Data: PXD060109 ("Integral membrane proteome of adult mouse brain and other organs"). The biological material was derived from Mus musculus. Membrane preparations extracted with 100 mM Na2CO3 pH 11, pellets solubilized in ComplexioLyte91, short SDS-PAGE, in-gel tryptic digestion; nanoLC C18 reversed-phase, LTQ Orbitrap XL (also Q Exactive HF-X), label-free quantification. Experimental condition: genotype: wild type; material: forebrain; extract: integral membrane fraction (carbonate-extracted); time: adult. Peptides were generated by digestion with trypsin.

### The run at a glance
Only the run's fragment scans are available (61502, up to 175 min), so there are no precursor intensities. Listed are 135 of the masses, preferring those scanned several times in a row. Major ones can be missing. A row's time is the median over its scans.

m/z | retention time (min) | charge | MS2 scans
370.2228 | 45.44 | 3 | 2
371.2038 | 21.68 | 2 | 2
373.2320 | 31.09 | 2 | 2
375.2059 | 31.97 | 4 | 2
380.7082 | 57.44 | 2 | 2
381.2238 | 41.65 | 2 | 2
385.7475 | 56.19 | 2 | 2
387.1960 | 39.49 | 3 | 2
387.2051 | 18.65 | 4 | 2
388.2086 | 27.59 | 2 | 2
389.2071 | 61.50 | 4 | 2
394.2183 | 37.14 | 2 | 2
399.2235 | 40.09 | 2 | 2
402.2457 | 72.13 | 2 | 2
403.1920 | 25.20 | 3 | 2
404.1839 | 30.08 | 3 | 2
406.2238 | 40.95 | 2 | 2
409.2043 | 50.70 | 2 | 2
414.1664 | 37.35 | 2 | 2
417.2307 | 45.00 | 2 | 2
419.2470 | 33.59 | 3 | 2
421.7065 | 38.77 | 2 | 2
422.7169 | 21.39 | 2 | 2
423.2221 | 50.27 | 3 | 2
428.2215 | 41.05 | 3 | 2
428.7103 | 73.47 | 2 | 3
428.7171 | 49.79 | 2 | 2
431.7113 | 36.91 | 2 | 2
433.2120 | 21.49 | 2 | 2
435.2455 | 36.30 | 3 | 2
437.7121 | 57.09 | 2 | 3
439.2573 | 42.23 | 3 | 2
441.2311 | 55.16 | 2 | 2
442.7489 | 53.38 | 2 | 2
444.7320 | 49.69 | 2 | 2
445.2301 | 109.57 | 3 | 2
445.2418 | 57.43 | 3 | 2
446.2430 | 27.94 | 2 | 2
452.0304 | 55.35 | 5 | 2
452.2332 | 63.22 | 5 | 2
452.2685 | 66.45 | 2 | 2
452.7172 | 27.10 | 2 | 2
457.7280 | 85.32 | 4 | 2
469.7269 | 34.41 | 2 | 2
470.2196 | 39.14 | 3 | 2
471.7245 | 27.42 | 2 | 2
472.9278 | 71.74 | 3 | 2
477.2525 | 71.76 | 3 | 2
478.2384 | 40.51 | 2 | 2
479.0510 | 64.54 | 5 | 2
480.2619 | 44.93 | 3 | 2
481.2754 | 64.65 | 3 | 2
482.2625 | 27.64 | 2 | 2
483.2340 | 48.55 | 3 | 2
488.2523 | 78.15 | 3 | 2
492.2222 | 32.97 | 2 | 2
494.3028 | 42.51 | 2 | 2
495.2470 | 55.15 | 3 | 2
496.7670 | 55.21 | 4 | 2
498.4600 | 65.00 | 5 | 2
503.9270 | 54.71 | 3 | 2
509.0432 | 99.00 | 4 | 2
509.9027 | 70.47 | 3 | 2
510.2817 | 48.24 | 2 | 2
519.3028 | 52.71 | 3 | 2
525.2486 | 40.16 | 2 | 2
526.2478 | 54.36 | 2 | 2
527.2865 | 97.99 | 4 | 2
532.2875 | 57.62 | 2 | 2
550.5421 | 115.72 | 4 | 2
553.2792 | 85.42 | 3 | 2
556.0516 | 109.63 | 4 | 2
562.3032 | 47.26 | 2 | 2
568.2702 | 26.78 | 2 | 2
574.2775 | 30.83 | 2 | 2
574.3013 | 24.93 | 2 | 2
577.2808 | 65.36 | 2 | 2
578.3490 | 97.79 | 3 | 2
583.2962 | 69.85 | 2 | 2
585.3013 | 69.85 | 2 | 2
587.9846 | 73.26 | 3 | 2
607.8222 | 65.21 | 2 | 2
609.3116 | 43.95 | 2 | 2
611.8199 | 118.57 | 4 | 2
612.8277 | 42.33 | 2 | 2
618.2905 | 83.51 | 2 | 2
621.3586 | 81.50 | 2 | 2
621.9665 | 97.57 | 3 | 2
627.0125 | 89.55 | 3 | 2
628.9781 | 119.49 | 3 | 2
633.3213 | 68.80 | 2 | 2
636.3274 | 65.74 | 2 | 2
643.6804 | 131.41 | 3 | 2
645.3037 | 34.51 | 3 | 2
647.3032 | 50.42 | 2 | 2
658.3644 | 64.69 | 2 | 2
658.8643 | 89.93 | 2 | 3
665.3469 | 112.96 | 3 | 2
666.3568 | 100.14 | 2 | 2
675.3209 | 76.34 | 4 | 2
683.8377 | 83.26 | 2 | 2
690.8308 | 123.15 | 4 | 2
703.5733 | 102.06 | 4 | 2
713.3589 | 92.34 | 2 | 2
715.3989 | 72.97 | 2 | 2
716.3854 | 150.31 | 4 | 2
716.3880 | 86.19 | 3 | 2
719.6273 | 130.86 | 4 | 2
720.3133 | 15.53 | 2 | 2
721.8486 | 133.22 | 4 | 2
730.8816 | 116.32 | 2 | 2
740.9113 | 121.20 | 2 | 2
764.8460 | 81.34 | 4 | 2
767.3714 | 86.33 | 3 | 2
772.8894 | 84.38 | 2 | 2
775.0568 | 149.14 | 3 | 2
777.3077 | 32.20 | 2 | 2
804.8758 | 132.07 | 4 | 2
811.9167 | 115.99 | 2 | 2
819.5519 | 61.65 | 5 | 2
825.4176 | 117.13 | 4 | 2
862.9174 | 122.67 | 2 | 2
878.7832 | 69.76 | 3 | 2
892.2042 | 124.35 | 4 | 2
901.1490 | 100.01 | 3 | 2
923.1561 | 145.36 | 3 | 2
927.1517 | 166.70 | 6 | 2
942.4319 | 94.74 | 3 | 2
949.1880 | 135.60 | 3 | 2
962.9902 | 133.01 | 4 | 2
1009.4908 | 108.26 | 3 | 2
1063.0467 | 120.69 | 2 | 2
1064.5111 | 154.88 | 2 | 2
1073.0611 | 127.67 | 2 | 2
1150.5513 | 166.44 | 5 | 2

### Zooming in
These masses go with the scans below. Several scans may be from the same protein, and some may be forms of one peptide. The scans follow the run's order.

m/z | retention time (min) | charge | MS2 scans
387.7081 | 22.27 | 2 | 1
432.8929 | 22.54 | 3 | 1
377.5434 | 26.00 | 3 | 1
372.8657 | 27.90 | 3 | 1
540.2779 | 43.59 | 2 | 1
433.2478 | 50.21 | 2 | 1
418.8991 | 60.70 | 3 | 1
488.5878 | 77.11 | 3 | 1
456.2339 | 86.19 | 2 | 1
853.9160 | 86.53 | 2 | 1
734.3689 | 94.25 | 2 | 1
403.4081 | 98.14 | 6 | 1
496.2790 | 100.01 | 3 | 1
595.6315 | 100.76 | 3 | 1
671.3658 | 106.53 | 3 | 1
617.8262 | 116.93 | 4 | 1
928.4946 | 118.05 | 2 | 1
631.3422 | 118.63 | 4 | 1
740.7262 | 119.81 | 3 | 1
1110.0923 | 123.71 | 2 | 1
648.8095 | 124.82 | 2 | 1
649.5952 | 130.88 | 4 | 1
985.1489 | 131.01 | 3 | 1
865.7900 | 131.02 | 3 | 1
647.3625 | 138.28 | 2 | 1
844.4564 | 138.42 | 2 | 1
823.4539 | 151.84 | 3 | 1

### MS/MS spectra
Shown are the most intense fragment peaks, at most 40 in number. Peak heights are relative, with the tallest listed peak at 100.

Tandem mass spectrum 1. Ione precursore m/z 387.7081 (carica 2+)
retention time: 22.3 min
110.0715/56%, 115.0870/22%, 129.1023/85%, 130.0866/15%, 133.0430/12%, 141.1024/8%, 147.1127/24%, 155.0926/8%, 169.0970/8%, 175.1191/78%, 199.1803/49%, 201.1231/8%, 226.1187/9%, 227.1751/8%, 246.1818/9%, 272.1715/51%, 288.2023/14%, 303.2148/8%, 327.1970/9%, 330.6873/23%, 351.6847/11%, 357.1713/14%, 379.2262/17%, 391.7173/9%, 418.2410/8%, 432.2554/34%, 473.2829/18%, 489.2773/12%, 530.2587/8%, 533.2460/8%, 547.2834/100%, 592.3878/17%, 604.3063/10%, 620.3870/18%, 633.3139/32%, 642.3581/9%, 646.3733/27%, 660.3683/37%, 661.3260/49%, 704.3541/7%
Fragment matches: 129.10 (y1-H2O) | 661.33 (y6) | 147.11 (y1) | 130.09 (y1-NH3) | 489.28 (y4) | 604.31 (y5) | 418.24 (y3) | 303.21 (y2)
Sequences that fit:
- IGDADRK (prob. 90%)

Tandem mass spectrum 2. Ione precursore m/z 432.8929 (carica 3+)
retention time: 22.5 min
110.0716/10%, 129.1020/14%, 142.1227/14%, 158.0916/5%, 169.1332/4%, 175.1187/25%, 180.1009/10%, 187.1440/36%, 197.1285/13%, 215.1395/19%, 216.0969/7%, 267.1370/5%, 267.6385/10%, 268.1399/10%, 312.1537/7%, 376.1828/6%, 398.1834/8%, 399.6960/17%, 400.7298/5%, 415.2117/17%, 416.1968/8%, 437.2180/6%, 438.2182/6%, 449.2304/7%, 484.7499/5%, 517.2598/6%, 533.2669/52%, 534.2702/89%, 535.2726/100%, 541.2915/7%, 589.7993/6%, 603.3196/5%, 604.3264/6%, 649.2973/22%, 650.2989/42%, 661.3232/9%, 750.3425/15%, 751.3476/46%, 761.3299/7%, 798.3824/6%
Fragment matches: 175.12 (y1) | 399.70 (y6++) | 110.07 (imm. H) | 661.32 (y5) | 449.23 (y7++) | 312.15 (b3-NH3) | 541.29 (y9++) | 216.10 (b2) | 589.80 (y10-NH3++) | 798.38 (y6) | 484.75 (y8++) | 158.09 (y1-NH3)
Sequences that fit:
- TNLAVHEDKNR (prob. 99%)

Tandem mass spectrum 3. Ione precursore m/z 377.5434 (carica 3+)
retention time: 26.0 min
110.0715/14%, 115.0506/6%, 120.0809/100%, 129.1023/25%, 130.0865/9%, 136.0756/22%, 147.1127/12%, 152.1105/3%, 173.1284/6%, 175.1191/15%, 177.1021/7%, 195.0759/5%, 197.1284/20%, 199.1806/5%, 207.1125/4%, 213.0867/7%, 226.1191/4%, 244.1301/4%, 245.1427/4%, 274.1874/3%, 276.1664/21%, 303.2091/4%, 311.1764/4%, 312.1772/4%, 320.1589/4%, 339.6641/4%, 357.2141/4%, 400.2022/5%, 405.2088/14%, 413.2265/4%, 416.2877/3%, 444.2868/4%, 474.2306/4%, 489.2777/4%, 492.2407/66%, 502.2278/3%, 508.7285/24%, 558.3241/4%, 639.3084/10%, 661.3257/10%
Compared with scan 1, the neutral mass is about 356.21 Da heavier. The peaks in common include that scan's y1, y4 and y6.
Fragment matches: 129.10 (y1-H2O) | 147.11 (y1) | 661.33 (y6) | 130.09 (y1-NH3) | 226.12 (b2-H2O) | 489.28 (y4) | 245.14 (y4++) | 244.13 (b2) | 357.21 (b3) | 152.11 (y2++)
Sequences that fit:
- DKIIGDADRK (prob. 90%)

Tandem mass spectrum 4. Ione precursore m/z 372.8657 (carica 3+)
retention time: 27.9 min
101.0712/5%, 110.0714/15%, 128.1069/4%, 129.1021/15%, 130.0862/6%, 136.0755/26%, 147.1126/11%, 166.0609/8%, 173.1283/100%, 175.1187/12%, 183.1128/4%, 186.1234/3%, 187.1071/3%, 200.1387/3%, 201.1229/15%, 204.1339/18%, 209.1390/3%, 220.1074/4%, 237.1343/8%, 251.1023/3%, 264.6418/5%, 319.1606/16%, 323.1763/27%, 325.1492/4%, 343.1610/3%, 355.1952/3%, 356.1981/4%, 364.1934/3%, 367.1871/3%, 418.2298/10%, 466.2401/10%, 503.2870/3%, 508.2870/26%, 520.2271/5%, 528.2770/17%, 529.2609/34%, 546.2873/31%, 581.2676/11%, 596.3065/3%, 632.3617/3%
Fragment matches: 110.07 (imm. H) | 129.10 (y1-H2O) | 147.11 (y1) | 130.09 (y1-NH3) | 101.07 (a1) | 367.19 (y6++) | 596.31 (y5)
Sequences that fit:
- QALAHGLKC(triox)K (prob. 35%)

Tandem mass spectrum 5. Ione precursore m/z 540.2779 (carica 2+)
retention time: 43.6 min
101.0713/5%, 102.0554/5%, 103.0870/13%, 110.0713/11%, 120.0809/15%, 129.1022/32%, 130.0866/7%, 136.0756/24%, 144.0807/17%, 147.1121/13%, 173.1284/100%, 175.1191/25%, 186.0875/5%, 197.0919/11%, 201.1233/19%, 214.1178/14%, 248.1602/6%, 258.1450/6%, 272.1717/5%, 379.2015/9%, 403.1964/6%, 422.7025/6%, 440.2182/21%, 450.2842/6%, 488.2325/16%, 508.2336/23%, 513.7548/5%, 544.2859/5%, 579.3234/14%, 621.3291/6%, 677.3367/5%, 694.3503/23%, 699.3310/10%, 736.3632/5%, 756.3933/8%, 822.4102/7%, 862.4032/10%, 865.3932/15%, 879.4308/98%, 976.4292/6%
Fragment matches: 173.13 (a2) | 879.43 (y7) | 175.12 (y1) | 694.35 (y5) | 440.22 (y7++) | 201.12 (b2) | 120.08 (imm. F) | 579.32 (y4) | 862.40 (y7-NH3) | 822.41 (y6) | 450.28 (y3) | 258.15 (b3) | 403.20 (y6-NH3++) | 186.09 (int. GQ) | 101.07 (imm. Q) | 102.06 (imm. E)
Sequences that fit:
- SIGQDEFKR (prob. 99%)

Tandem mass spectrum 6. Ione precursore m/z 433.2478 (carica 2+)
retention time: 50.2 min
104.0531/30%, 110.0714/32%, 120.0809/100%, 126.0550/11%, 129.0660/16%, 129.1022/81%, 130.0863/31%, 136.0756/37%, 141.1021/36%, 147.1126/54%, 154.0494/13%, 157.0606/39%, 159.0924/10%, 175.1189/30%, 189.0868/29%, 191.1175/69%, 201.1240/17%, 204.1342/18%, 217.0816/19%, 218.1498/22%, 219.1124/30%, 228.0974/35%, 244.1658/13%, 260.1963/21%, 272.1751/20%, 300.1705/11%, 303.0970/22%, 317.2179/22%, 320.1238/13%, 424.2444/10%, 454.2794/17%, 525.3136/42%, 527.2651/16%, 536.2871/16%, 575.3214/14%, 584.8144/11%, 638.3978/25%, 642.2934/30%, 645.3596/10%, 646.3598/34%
Fragment matches: 129.10 (y1-H2O) | 147.11 (y1) | 525.31 (y5) | 157.06 (b1) | 228.10 (b2) | 110.07 (imm. H) | 130.09 (y1-NH3) | 638.40 (y6) | 317.22 (y3) | 260.20 (y2) | 454.28 (y4) | 129.07 (a1) | 424.24 (precursor-H2O++)
Sequences that fit:
- (fo)-QALAHGLK (prob. 90%)

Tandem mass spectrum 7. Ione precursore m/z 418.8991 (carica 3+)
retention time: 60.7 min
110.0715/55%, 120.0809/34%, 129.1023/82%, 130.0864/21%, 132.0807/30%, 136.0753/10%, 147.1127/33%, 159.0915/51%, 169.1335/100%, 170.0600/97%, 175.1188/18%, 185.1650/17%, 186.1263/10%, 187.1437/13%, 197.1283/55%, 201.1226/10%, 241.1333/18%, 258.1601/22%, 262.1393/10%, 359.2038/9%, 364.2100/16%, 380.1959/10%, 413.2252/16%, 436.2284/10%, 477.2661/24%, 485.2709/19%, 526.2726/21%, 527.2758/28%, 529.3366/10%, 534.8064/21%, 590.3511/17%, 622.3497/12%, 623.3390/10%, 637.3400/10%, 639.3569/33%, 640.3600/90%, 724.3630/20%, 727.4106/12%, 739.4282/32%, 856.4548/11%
Fragment matches: 129.10 (y1-H2O) | 110.07 (imm. H) | 159.09 (imm. W) | 147.11 (y1) | 477.27 (y4) | 258.16 (a2) | 130.09 (y1-NH3) | 534.81 (y9++) | 485.27 (y8++) | 590.35 (y5) | 364.21 (y6++) | 413.23 (precursor-NH3+++) | 727.41 (y6) | 856.45 (y7) | 380.20 (int. LEH) | 262.14 (y2)
Sequences that fit:
- WVLEHISKDK (prob. 99%)

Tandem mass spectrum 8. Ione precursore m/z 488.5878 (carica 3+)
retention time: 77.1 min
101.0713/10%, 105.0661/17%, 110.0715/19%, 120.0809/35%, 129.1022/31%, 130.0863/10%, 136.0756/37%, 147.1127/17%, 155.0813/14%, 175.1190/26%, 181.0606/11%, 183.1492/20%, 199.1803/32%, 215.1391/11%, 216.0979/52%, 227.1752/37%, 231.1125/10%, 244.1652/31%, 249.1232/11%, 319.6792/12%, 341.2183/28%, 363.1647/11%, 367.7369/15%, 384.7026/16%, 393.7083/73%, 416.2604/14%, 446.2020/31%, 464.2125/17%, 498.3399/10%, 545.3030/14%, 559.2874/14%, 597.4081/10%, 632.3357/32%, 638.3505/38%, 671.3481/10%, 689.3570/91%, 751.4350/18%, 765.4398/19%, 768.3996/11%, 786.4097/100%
Fragment matches: 786.41 (y7) | 689.36 (y6) | 393.71 (y7++) | 216.10 (b2) | 120.08 (imm. F) | 632.34 (y5) | 446.20 (b4-H2O) | 175.12 (y1) | 464.21 (b4) | 384.70 (y7-H2O++) | 416.26 (y3) | 559.29 (b5-H2O) | 155.08 (int. PG) | 545.30 (y4) | 768.40 (y7-H2O) | 249.12 (int. FT) | 215.14 (int. TI) | 363.16 (b3) | 231.11 (int. FT-H2O) | 671.35 (y6-H2O) | 101.07 (imm. Q)
Sequences that fit:
- SQFTITPGSEQIR (prob. 99%)

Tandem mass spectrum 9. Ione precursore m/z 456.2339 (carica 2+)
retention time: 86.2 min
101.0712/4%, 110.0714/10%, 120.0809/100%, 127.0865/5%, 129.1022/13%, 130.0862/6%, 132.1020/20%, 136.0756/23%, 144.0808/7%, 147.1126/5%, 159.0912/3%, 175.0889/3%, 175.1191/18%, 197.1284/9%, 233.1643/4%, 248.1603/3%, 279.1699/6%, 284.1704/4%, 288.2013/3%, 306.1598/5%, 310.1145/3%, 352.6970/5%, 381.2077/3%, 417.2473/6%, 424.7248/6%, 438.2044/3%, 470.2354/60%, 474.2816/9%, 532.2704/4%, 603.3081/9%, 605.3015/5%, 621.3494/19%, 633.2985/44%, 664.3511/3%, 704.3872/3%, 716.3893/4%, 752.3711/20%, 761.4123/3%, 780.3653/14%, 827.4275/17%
Fragment matches: 120.08 (imm. F) | 470.24 (b4) | 633.30 (b5) | 136.08 (imm. Y) | 132.10 (y1) | 752.37 (a6) | 780.37 (b6) | 279.17 (y2) | 605.30 (a5)
Sequences that fit:
- RTPDYFL (prob. 90%)

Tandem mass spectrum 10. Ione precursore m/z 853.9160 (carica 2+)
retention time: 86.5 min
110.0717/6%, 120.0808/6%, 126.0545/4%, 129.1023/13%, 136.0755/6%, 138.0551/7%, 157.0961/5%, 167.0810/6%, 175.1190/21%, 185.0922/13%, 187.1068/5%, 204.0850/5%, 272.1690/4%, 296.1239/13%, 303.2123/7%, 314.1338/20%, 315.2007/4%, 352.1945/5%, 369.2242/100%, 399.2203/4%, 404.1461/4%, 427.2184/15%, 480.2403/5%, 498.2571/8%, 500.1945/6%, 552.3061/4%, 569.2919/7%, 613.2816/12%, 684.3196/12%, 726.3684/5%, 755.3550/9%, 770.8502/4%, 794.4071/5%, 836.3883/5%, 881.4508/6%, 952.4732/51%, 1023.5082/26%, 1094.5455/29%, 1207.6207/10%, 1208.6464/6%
Fragment matches: 369.22 (y3) | 952.47 (y8) | 1094.55 (b11) | 1023.51 (y9) | 175.12 (y1) | 314.13 (int. PSE) | 427.22 (int. PSEL) | 296.12 (int. PSE-H2O) | 185.09 (int. PS) | 613.28 (b6) | 684.32 (b7) | 1207.62 (y11) | 755.36 (b8) | 498.26 (int. PSELA) | 569.29 (int. PSELAA) | 167.08 (int. PS-H2O) | 500.19 (b5) | 352.19 (y3-NH3) | 726.37 (y6) | 157.10 (int. PS-CO) | 272.17 (y2)
Sequences that fit:
- ADPSELAAPELEDPPR (prob. 99%)

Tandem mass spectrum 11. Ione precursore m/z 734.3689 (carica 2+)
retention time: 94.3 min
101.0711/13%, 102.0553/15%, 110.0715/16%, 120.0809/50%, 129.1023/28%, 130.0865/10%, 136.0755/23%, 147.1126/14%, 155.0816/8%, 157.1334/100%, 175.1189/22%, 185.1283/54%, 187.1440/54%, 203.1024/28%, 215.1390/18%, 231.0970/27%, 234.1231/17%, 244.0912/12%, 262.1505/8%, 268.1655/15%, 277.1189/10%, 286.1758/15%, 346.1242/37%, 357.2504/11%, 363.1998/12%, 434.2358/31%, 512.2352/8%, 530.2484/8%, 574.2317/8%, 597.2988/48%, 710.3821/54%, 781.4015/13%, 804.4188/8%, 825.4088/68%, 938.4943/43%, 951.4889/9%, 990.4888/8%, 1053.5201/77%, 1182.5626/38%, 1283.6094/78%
Fragment matches: 157.13 (a2) | 1283.61 (y11) | 1053.52 (y9) | 825.41 (y7) | 187.14 (int. IT-CO) | 710.38 (y6) | 185.13 (b2) | 597.30 (y5) | 938.49 (y8) | 1182.56 (y10) | 346.12 (int. TED) | 434.24 (y4) | 203.10 (int. TE-CO) | 231.10 (int. TE) | 136.08 (imm. Y) | 175.12 (y1) | 215.14 (int. IT) | 286.18 (b3) | 102.06 (imm. E) | 268.17 (b3-H2O) | 363.20 (y3) | 262.15 (y2) | 530.25 (b5) | 512.24 (b5-H2O)
Sequences that fit:
- AITEDLDLYATSR (prob. 99%)

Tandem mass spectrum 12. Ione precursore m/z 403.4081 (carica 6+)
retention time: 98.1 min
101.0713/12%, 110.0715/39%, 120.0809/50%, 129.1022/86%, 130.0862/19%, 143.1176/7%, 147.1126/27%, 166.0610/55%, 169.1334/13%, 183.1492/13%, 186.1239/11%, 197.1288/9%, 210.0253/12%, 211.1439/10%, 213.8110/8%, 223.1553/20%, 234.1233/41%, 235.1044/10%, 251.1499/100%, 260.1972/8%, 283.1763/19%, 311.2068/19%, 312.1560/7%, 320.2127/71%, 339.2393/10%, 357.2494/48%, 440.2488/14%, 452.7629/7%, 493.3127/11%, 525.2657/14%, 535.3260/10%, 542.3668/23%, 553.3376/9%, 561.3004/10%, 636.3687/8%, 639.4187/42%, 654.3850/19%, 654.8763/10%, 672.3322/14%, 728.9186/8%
Fragment matches: 251.15 (b2) | 129.10 (y1-H2O) | 320.21 (y6++) | 120.08 (imm. F) | 357.25 (y3) | 639.42 (y6) | 110.07 (imm. H) | 147.11 (y1) | 542.37 (y5) | 223.16 (a2) | 130.09 (y1-NH3) | 654.39 (int. PVDKLT) | 283.18 (int. PGK) | 440.25 (int. PVDK) | 169.13 (int. PV-CO) | 183.15 (int. PL-CO) | 101.07 (imm. Q) | 186.12 (int. GK) | 493.31 (int. PGKPL) | 211.14 (int. PL) | 339.24 (y3-H2O) | 553.34 (int. PVDKL) | 197.13 (int. PV) | 213.81 (y6+++) | 260.20 (y2) | 312.16 (int. PVD) | 452.76 (b8++)
Sequences that fit:
- IHPVDKLTIQGLKDFAPGKPLK (prob. 90%)

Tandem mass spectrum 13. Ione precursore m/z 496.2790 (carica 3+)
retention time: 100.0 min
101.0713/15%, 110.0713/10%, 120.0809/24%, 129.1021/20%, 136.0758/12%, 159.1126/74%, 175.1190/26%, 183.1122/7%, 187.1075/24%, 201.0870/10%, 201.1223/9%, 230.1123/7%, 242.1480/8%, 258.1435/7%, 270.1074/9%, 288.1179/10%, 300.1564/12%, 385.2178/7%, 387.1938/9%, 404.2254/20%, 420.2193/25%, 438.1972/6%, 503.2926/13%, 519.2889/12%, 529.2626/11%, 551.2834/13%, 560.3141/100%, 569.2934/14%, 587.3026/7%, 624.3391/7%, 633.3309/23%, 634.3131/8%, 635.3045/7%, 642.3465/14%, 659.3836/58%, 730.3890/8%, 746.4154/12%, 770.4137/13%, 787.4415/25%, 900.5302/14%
Fragment matches: 560.31 (y5) | 159.11 (a2) | 659.38 (y6) | 175.12 (y1) | 787.44 (y7) | 187.11 (b2) | 404.23 (y3) | 101.07 (imm. Q) | 569.29 (b6-H2O) | 900.53 (y8) | 503.29 (y4) | 770.41 (y7-NH3) | 300.16 (int. VAE) | 201.09 (int. AE) | 288.12 (int. AES) | 201.12 (int. SL) | 270.11 (int. AES-H2O) | 242.15 (int. LQ) | 230.11 (int. TQ) | 258.14 (b3) | 587.30 (b6) | 183.11 (int. SL-H2O) | 385.22 (y7-H2O++)
Sequences that fit:
- SVAESLLQVGVTQR (prob. 99%)

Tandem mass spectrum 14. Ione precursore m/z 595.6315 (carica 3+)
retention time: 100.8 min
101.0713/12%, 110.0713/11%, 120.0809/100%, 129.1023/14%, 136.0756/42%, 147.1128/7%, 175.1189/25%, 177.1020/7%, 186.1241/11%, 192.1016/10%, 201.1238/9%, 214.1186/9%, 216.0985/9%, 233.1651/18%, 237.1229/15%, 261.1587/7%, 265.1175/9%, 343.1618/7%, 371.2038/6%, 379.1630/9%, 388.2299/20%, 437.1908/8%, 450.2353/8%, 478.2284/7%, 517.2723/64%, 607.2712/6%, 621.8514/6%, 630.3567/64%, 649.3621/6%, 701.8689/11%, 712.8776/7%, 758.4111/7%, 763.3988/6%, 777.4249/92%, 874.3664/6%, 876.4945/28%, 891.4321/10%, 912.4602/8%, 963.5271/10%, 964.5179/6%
Fragment matches: 120.08 (imm. F) | 777.42 (y6) | 630.36 (y5) | 517.27 (y4) | 136.08 (imm. Y) | 876.49 (y7) | 175.12 (y1) | 388.23 (y3) | 233.17 (int. FL-CO) | 237.12 (a2) | 186.12 (int. NV-CO) | 963.53 (y8) | 379.16 (b3) | 214.12 (int. NV) | 265.12 (b2) | 216.10 (int. TN) | 450.24 (a4) | 478.23 (b4) | 343.16 (int. NVE) | 261.16 (int. FL) | 607.27 (b5) | 371.20 (y3-NH3)
Sequences that fit:
- YTNVENTSVFLENVR (prob. 99%)

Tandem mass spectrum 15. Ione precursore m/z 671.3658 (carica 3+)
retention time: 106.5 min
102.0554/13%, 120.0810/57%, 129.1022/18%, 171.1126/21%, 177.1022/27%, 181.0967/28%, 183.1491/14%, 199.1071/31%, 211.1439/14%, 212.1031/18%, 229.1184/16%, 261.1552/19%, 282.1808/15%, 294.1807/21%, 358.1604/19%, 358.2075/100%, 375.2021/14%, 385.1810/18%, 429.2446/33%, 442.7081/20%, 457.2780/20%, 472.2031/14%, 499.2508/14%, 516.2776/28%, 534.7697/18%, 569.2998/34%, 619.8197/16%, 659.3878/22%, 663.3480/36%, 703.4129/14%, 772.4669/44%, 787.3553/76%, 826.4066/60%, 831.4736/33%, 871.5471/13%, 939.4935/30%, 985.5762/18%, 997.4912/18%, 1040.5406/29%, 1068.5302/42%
Fragment matches: 358.21 (y3) | 787.36 (b7) | 120.08 (imm. F) | 1068.53 (b10) | 831.47 (y8) | 171.11 (int. LG) | 442.71 (b8++) | 457.28 (y4) | 261.16 (y2) | 534.77 (b10++) | 212.10 (int. PN) | 385.18 (b7-H2O++) | 997.49 (b9) | 129.10 (y1-H2O) | 619.82 (b12++) | 282.18 (int. PLA) | 499.25 (b9++) | 703.41 (y6) | 375.20 (int. GAFV) | 183.15 (int. PL-CO) | 211.14 (int. PL) | 102.06 (imm. E)
Sequences that fit:
- RSPESTEPLALGAFVVPNK (prob. 99%)
Apparently also in the isolation window: GFPTIYFSPANK (2+), giving 429.24 (y4) | 516.28 (b5) | 663.35 (y6) | 826.41 (b7) | 939.49 (y8) | 1040.54 (y9)

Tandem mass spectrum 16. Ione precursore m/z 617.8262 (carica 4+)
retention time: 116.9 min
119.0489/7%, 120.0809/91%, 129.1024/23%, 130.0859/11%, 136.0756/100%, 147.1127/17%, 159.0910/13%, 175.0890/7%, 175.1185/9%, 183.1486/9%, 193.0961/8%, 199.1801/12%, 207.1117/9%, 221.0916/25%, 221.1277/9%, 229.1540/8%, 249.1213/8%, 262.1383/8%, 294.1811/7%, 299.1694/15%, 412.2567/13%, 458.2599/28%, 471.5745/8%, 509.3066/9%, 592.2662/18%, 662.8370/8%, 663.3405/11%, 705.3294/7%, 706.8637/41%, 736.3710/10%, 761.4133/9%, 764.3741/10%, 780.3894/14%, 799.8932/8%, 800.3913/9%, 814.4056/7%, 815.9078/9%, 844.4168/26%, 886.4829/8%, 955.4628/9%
Fragment matches: 136.08 (imm. Y) | 120.08 (imm. F) | 706.86 (y12++) | 458.26 (y4) | 129.10 (y1-H2O) | 147.11 (y1) | 299.17 (b3) | 412.26 (b4) | 130.09 (y1-NH3) | 764.37 (y13++) | 221.13 (int. TF-CO) | 800.39 (y14++ iso1) | 509.31 (b5) | 799.89 (y14++) | 262.14 (y2) | 471.57 (y12+++) | 249.12 (int. TF)
Sequences that fit:
- QGLLPLTFADPSDYNKIHPVDK (prob. 90%)

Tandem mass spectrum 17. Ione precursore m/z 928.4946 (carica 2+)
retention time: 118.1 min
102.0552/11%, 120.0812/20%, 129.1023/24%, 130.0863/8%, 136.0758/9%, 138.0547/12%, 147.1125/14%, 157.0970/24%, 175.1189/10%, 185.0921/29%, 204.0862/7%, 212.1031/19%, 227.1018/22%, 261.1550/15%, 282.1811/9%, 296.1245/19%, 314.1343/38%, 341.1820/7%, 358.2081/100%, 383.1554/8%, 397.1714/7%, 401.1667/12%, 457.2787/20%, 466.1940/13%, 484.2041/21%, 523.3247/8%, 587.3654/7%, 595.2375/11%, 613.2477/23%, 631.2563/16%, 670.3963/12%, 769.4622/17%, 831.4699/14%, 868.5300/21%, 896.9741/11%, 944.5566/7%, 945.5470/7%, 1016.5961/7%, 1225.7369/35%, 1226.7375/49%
Relative to scan 15, the neutral mass is about 156.10 Da lighter. Shared peaks include that scan's y2, y3, y4 and y8. Shifted by that mass: that scan's b7 to 631.26 (b6 here).
Fragment matches: 358.21 (y3) | 1226.74 (y12 iso1) | 314.13 (b3) | 1225.74 (y12) | 185.09 (b2) | 129.10 (y1-H2O) | 157.10 (a2) | 613.25 (b6-H2O) | 227.10 (int. PE) | 484.20 (b5-H2O) | 457.28 (y4) | 120.08 (imm. F) | 296.12 (b3-H2O) | 212.10 (int. PN) | 631.26 (b6) | 261.16 (y2) | 147.11 (y1) | 831.47 (y8) | 401.17 (b4) | 102.06 (imm. E) | 282.18 (int. PLA) | 130.09 (y1-NH3) | 523.32 (int. PLALGA) | 383.16 (b4-H2O) | 341.18 (y3-NH3) | 944.56 (y9)
Sequences that fit:
- SPESTEPLALGAFVVPNK (prob. 99%)

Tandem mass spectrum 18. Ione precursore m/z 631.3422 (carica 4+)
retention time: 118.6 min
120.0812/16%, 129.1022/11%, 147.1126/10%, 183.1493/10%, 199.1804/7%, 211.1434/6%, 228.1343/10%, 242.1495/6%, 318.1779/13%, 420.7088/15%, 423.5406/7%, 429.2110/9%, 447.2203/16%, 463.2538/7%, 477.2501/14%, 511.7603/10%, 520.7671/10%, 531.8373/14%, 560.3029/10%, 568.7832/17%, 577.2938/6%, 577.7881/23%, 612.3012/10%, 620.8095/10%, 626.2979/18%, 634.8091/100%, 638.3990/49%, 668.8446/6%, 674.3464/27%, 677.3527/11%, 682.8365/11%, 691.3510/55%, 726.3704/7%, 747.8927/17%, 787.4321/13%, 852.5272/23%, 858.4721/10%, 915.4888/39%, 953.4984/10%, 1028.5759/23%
Fragment matches: 634.81 (b11++) | 691.35 (b12++) | 915.49 (y9) | 674.35 (y6) | 1028.58 (y10) | 577.79 (b10++) | 626.30 (b11-NH3++) | 747.89 (b13++) | 568.78 (b10-H2O++) | 120.08 (imm. F) | 447.22 (y4) | 420.71 (b7++) | 477.25 (b8++) | 318.18 (y3) | 787.43 (y7) | 682.84 (b12-NH3++) | 129.10 (y1-H2O) | 560.30 (y5) | 953.50 (b8) | 228.13 (int. NI) | 511.76 (b9-H2O++) | 147.11 (y1) | 520.77 (b9++) | 858.47 (y8) | 429.21 (y4-H2O) | 726.37 (b6) | 423.54 (b11+++) | 242.15 (int. IGA)
Sequences that fit:
- FRGHLDNISNNLLIGAINIENGK (prob. 99%)

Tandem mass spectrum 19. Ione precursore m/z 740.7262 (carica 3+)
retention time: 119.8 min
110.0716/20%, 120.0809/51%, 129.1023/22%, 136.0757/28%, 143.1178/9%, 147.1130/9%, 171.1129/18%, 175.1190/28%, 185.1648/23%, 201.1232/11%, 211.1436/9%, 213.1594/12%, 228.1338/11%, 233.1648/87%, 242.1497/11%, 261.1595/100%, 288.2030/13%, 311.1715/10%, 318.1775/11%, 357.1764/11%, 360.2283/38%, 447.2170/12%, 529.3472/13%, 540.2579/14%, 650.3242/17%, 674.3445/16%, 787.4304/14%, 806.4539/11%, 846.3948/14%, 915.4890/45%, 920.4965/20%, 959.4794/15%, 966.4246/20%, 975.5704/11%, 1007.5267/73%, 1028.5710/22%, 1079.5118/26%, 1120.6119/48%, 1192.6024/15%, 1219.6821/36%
Fragment matches: 915.49 (y9) | 1079.51 (b10) | 1028.57 (y10) | 129.10 (y1-H2O) | 966.42 (b9) | 110.07 (imm. H) | 650.32 (b6) | 674.34 (y6) | 1192.60 (b11) | 540.26 (b10++) | 787.43 (y7) | 447.22 (y4) | 242.15 (int. IGA) | 318.18 (y3) | 357.18 (int. NIE) | 147.11 (y1)
Sequences that fit:
- GHLDNISNN(deam)LLIGAINIENGK (prob. 50%)
- GHLDNISN(deam)NLLIGAINIENGK (prob. 45%)
Positional isomers that this scan does not fully resolve.

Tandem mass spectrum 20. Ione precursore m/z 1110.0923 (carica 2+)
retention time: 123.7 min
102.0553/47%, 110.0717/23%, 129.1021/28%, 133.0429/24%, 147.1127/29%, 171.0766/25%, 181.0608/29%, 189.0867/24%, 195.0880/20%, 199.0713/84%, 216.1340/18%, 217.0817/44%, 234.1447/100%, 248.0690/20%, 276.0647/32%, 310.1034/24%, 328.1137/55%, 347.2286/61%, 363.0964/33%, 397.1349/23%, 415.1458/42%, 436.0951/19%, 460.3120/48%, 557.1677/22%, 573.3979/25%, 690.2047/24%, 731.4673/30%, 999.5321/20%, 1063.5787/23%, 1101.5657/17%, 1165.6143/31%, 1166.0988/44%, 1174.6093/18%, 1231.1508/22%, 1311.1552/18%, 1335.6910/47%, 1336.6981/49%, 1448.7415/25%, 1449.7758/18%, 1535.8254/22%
Fragment matches: 102.06 (imm. E) | 147.11 (y1) | 129.10 (y1-H2O) | 110.07 (imm. H) | 999.53 (b19-H2O++) | 195.09 (b2) | 1101.57 (precursor-NH3++)
Sequences that fit:
- GHLDNISNNLLIGAINIENGK (prob. 45%)
Apparently also in the isolation window: ESESC(cam)DC(cam)LQGFQLTHSLGGGTGSGMGTLLISK (3+), giving 217.08 (b2) | 234.14 (y2) | 347.23 (y3) | 460.31 (y4) | 573.40 (y5) | 731.47 (y7) | 1063.58 (y11) | 1335.69 (y15)

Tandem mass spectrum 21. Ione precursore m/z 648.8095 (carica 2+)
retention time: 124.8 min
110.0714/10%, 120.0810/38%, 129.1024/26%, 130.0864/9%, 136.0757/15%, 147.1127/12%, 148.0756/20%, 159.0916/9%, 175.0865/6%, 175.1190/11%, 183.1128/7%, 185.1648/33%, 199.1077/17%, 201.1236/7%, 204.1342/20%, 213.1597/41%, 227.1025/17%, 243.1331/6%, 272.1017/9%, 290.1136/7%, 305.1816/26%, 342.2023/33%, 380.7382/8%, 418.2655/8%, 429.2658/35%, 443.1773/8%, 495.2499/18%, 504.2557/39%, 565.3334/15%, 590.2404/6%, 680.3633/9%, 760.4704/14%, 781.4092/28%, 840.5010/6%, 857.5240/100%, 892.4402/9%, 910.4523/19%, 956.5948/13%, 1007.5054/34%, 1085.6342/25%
Fragment matches: 504.26 (y9++) | 120.08 (imm. F) | 1007.51 (y9) | 781.41 (y7) | 129.10 (y1-H2O) | 305.18 (y3) | 204.13 (y2) | 148.08 (a1) | 910.45 (y8) | 495.25 (y9-H2O++) | 227.10 (int. PE) | 199.11 (int. PE-CO) | 565.33 (y5) | 147.11 (y1) | 892.44 (y8-H2O) | 680.36 (y6) | 272.10 (b2-H2O) | 130.09 (y1-NH3) | 418.27 (y4) | 443.18 (int. PETD) | 290.11 (b2)
Sequences that fit:
- (fo)-FNPETDFLTGK (prob. 85%)

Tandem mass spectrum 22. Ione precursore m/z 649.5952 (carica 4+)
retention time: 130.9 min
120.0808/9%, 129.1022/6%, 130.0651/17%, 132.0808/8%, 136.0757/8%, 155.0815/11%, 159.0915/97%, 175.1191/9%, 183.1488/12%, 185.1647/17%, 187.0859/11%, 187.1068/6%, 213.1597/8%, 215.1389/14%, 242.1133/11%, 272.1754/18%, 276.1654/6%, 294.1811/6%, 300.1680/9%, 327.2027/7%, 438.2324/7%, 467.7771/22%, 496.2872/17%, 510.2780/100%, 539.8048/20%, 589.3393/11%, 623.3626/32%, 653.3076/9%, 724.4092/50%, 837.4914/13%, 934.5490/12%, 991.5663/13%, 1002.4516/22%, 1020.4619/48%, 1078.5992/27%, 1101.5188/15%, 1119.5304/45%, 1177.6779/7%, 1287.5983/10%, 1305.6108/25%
Fragment matches: 510.28 (y4) | 159.09 (imm. W) | 724.41 (y6) | 1020.46 (b8) | 1119.53 (b9) | 623.36 (y5) | 1078.60 (y10) | 1305.61 (b10) | 1002.45 (b8-H2O) | 467.78 (y8++) | 539.80 (y10++) | 272.18 (int. WI-CO) | 496.29 (y9++) | 185.16 (int. IV-CO) | 1101.52 (b9-H2O) | 215.14 (a2) | 837.49 (y7) | 991.57 (y9) | 934.55 (y8) | 589.34 (y11++) | 242.11 (int. SGP) | 155.08 (int. GP) | 1287.60 (b10-H2O) | 120.08 (imm. F) | 300.17 (int. WI) | 653.31 (b10++) | 175.12 (y1) | 213.16 (int. IV) | 1177.68 (y11) | 187.11 (int. VS) | 276.17 (y2)
Sequences that fit:
- ELTERFEDVWIVSGPLTLPHTR (prob. 99%)

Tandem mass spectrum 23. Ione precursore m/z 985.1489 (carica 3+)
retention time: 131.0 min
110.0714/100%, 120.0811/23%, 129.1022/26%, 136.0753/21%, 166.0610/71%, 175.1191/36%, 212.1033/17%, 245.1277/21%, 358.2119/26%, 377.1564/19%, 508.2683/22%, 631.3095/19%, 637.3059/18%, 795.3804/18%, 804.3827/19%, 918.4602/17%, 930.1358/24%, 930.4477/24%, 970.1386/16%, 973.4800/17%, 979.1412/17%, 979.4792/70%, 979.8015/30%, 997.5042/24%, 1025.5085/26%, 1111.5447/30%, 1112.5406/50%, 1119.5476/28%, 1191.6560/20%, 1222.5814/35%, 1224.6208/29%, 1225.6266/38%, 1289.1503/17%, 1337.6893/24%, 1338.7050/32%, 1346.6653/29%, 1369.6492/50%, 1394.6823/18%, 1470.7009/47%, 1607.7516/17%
Fragment matches: 110.07 (imm. H) | 166.06 (b1) | 979.48 (precursor-NH3+++) | 1369.65 (y10) | 1470.70 (y11) | 175.12 (y1) | 1222.58 (y9) | 1346.67 (b12) | 1119.55 (b10) | 120.08 (imm. F) | 508.27 (y3) | 377.16 (b3) | 804.38 (y12++) | 795.38 (y12-H2O++) | 1394.68 (y23++) | 637.31 (y4) | 212.10 (int. PN) | 1289.15 (y21++) | 979.14 (precursor-H2O+++) | 1607.75 (y12)
Sequences that fit:
- (fo)-HPNGTQETILLNHTFNETQIEWFR (prob. 40%)

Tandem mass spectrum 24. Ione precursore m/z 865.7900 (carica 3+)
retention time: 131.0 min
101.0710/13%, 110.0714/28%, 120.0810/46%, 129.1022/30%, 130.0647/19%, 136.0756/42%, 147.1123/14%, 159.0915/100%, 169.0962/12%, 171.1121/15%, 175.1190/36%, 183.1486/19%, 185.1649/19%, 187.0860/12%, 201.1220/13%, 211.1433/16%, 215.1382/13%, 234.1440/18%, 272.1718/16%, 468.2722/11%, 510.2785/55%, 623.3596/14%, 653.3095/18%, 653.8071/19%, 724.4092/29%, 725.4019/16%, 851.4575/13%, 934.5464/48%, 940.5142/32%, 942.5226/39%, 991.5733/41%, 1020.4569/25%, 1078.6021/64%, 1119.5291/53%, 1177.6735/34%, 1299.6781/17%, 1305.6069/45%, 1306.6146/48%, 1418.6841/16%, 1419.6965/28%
The same neutral mass as scan 22, in a different charge state and at about the same time. Recurring here: scan 22's y1, y4, y5, y6, y8, y9, y10 and y11.
Fragment matches: 159.09 (imm. W) | 1078.60 (y10) | 510.28 (y4) | 1119.53 (b9) | 1306.61 (b10 iso1) | 934.55 (y8) | 120.08 (imm. F) | 1305.61 (b10) | 991.57 (y9) | 175.12 (y1) | 1177.67 (y11) | 724.41 (y6) | 110.07 (imm. H) | 1020.46 (b8) | 653.81 (b10++ iso1) | 183.15 (int. PL-CO) | 653.31 (b10++) | 211.14 (int. PL) | 1418.68 (b11) | 623.36 (y5) | 215.14 (a2)
Sequences that fit:
- ELTERFEDVWIVSGPLTLPHTR (prob. 99%)

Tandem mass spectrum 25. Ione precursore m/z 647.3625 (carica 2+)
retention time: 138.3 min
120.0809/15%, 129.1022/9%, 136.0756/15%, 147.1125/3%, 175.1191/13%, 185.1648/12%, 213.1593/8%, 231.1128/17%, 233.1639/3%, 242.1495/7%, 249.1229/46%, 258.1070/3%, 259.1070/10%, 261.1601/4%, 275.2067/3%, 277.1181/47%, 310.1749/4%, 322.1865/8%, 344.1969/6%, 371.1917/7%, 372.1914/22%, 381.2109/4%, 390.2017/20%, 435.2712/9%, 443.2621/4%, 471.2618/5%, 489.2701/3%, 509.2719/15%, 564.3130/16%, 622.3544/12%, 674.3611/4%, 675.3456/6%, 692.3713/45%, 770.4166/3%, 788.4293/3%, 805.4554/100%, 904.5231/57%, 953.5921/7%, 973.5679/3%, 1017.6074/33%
Fragment matches: 805.46 (y6) | 904.52 (y7) | 277.12 (b2) | 249.12 (a2) | 692.37 (y5) | 1017.61 (y8) | 372.19 (b3-H2O) | 390.20 (b3) | 564.31 (y4) | 120.08 (imm. F) | 175.12 (y1) | 185.16 (int. LV-CO) | 259.11 (b2-H2O) | 435.27 (y3) | 322.19 (y2) | 213.16 (int. LV) | 242.15 (int. LQ) | 371.19 (int. LQE) | 675.35 (y5-NH3) | 471.26 (b4-H2O) | 261.16 (int. FL) | 674.36 (y5-H2O) | 489.27 (b4) | 233.16 (int. FL-CO) | 788.43 (y6-NH3) | 258.11 (int. QE)
Sequences that fit:
- EFLVLQEIFR (prob. 99%)

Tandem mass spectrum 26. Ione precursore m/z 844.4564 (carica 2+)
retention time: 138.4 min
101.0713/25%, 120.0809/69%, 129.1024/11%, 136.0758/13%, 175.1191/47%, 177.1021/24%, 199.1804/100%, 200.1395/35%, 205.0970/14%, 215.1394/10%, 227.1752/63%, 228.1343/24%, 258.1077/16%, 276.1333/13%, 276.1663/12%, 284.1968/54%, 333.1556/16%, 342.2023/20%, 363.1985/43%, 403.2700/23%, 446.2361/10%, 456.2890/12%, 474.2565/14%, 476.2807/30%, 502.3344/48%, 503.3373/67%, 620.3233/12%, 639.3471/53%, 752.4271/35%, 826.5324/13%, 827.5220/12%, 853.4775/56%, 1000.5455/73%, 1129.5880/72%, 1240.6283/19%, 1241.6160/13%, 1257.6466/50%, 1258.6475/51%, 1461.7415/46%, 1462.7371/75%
Fragment matches: 199.18 (a2) | 1462.74 (y12 iso1) | 1000.55 (y8) | 1129.59 (y9) | 120.08 (imm. F) | 227.18 (b2) | 853.48 (y7) | 284.20 (b3) | 639.35 (y5) | 1258.65 (y10 iso1) | 1257.65 (y10) | 175.12 (y1) | 1461.74 (y12) | 363.20 (y3) | 752.43 (y6) | 476.28 (y4) | 101.07 (imm. Q) | 177.10 (int. GF-CO) | 1240.63 (y10-NH3) | 258.11 (int. QE) | 333.16 (int. GFQ) | 205.10 (int. GF) | 136.08 (imm. Y) | 276.13 (int. FQ) | 620.32 (y10-H2O++) | 276.17 (y2) | 215.14 (int. TL) | 446.24 (int. LGFQ)
Sequences that fit:
- LLGFQEFTLYLSTR (prob. 99%)

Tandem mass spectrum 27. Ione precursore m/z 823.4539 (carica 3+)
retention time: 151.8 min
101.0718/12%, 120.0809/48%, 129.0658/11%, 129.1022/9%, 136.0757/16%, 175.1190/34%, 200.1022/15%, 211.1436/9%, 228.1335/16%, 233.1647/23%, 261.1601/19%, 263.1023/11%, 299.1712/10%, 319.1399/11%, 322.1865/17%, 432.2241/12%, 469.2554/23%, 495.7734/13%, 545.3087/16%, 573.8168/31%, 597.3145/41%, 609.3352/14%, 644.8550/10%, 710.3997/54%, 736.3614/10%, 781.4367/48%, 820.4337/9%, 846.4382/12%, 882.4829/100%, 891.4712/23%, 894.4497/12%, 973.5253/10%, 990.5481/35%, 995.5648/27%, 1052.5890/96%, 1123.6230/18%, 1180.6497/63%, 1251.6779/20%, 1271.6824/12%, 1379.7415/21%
Fragment matches: 882.48 (y7) | 1052.59 (y9) | 1180.65 (y11) | 710.40 (y5) | 120.08 (imm. F) | 781.44 (y6) | 597.31 (y4) | 990.55 (b10) | 175.12 (y1) | 995.56 (y8) | 233.16 (a2) | 891.47 (b9) | 469.26 (y3) | 1379.74 (y14) | 1251.68 (y12) | 261.16 (b2) | 1123.62 (y10) | 322.19 (y2) | 228.13 (int. LN) | 200.10 (int. AGA) | 432.22 (b4) | 1271.68 (b14-NH3) | 101.07 (imm. Q) | 319.14 (int. NGF) | 129.07 (int. AG) | 299.17 (int. AGAV) | 820.43 (b8)
Sequences that fit:
- FLNGFLAGAVVGAAGAGLTALQFFR (prob. 99%)

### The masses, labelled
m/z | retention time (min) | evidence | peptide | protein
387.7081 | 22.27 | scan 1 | IGDADRK | Exog
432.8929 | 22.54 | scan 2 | TNLAVHEDKNR | Kif5c
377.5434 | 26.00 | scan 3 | DKIIGDADRK | Exog
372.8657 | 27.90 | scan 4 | QALAHGLKC(triox)K (only a guess) | Aco2, if the peptide is right
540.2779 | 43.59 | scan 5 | SIGQDEFKR | Micu3
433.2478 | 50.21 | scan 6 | (fo)-QALAHGLK | Aco2
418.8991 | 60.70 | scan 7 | WVLEHISKDK | Exog
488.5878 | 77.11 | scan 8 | SQFTITPGSEQIR | Aco2
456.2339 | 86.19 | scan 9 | RTPDYFL | Ppp2cb (or a close relative)
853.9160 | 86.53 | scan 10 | ADPSELAAPELEDPPR | Micu3
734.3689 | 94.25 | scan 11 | AITEDLDLYATSR | Micu3
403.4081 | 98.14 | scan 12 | IHPVDKLTIQGLKDFAPGKPLK | Aco2
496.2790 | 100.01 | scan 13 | SVAESLLQVGVTQR | Pcyox1l
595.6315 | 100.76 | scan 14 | YTNVENTSVFLENVR | Micu3
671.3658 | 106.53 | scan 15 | RSPESTEPLALGAFVVPNK | Exog
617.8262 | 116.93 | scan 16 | QGLLPLTFADPSDYNKIHPVDK | Aco2
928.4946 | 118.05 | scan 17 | SPESTEPLALGAFVVPNK | Exog
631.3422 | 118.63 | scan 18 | FRGHLDNISNNLLIGAINIENGK | Aco2
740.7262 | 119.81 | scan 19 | GHLDNISNN(deam)LLIGAINIENGK (site uncertain) | Aco2
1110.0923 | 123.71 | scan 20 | GHLDNISNNLLIGAINIENGK (only a guess) | Aco2, if the peptide is right
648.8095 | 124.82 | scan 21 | (fo)-FNPETDFLTGK | Aco2
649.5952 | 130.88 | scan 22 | ELTERFEDVWIVSGPLTLPHTR | Exog
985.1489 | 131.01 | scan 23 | (fo)-HPNGTQETILLNHTFNETQIEWFR (only a guess) | Aco2, if the peptide is right
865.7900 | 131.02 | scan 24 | ELTERFEDVWIVSGPLTLPHTR | Exog
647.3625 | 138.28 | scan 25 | EFLVLQEIFR | Micu3
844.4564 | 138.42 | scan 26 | LLGFQEFTLYLSTR | Exog
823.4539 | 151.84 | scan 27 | FLNGFLAGAVVGAAGAGLTALQFFR | Exog

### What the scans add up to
- Scans 1, 3, 7, 15, 17, 22, 24, 26 and 27: 8 peptides of Nuclease EXOG, mitochondrial (Exog, Q8C163). These scans cover residues 16-40, 93-110, 184-205, 236-254 and 301-314 of its 368 residues.
- Scans 5, 10, 11, 14 and 25: 5 peptides of Calcium uptake protein 3, mitochondrial (Micu3, Q9CTY5). These scans cover residues 90-105, 126-138, 249-258, 391-405 and 445-453 of its 523 residues.
- Scans 6, 8, 12, 16, 18, 19 and 21: 7 peptides of Aconitate hydratase, mitochondrial (Aco2, Q99KI0). These scans cover residues 402-409, 412-424, 507-517, 606-628 and 702-739 of its 780 residues. Scans 4, 20 and 23 may belong here too.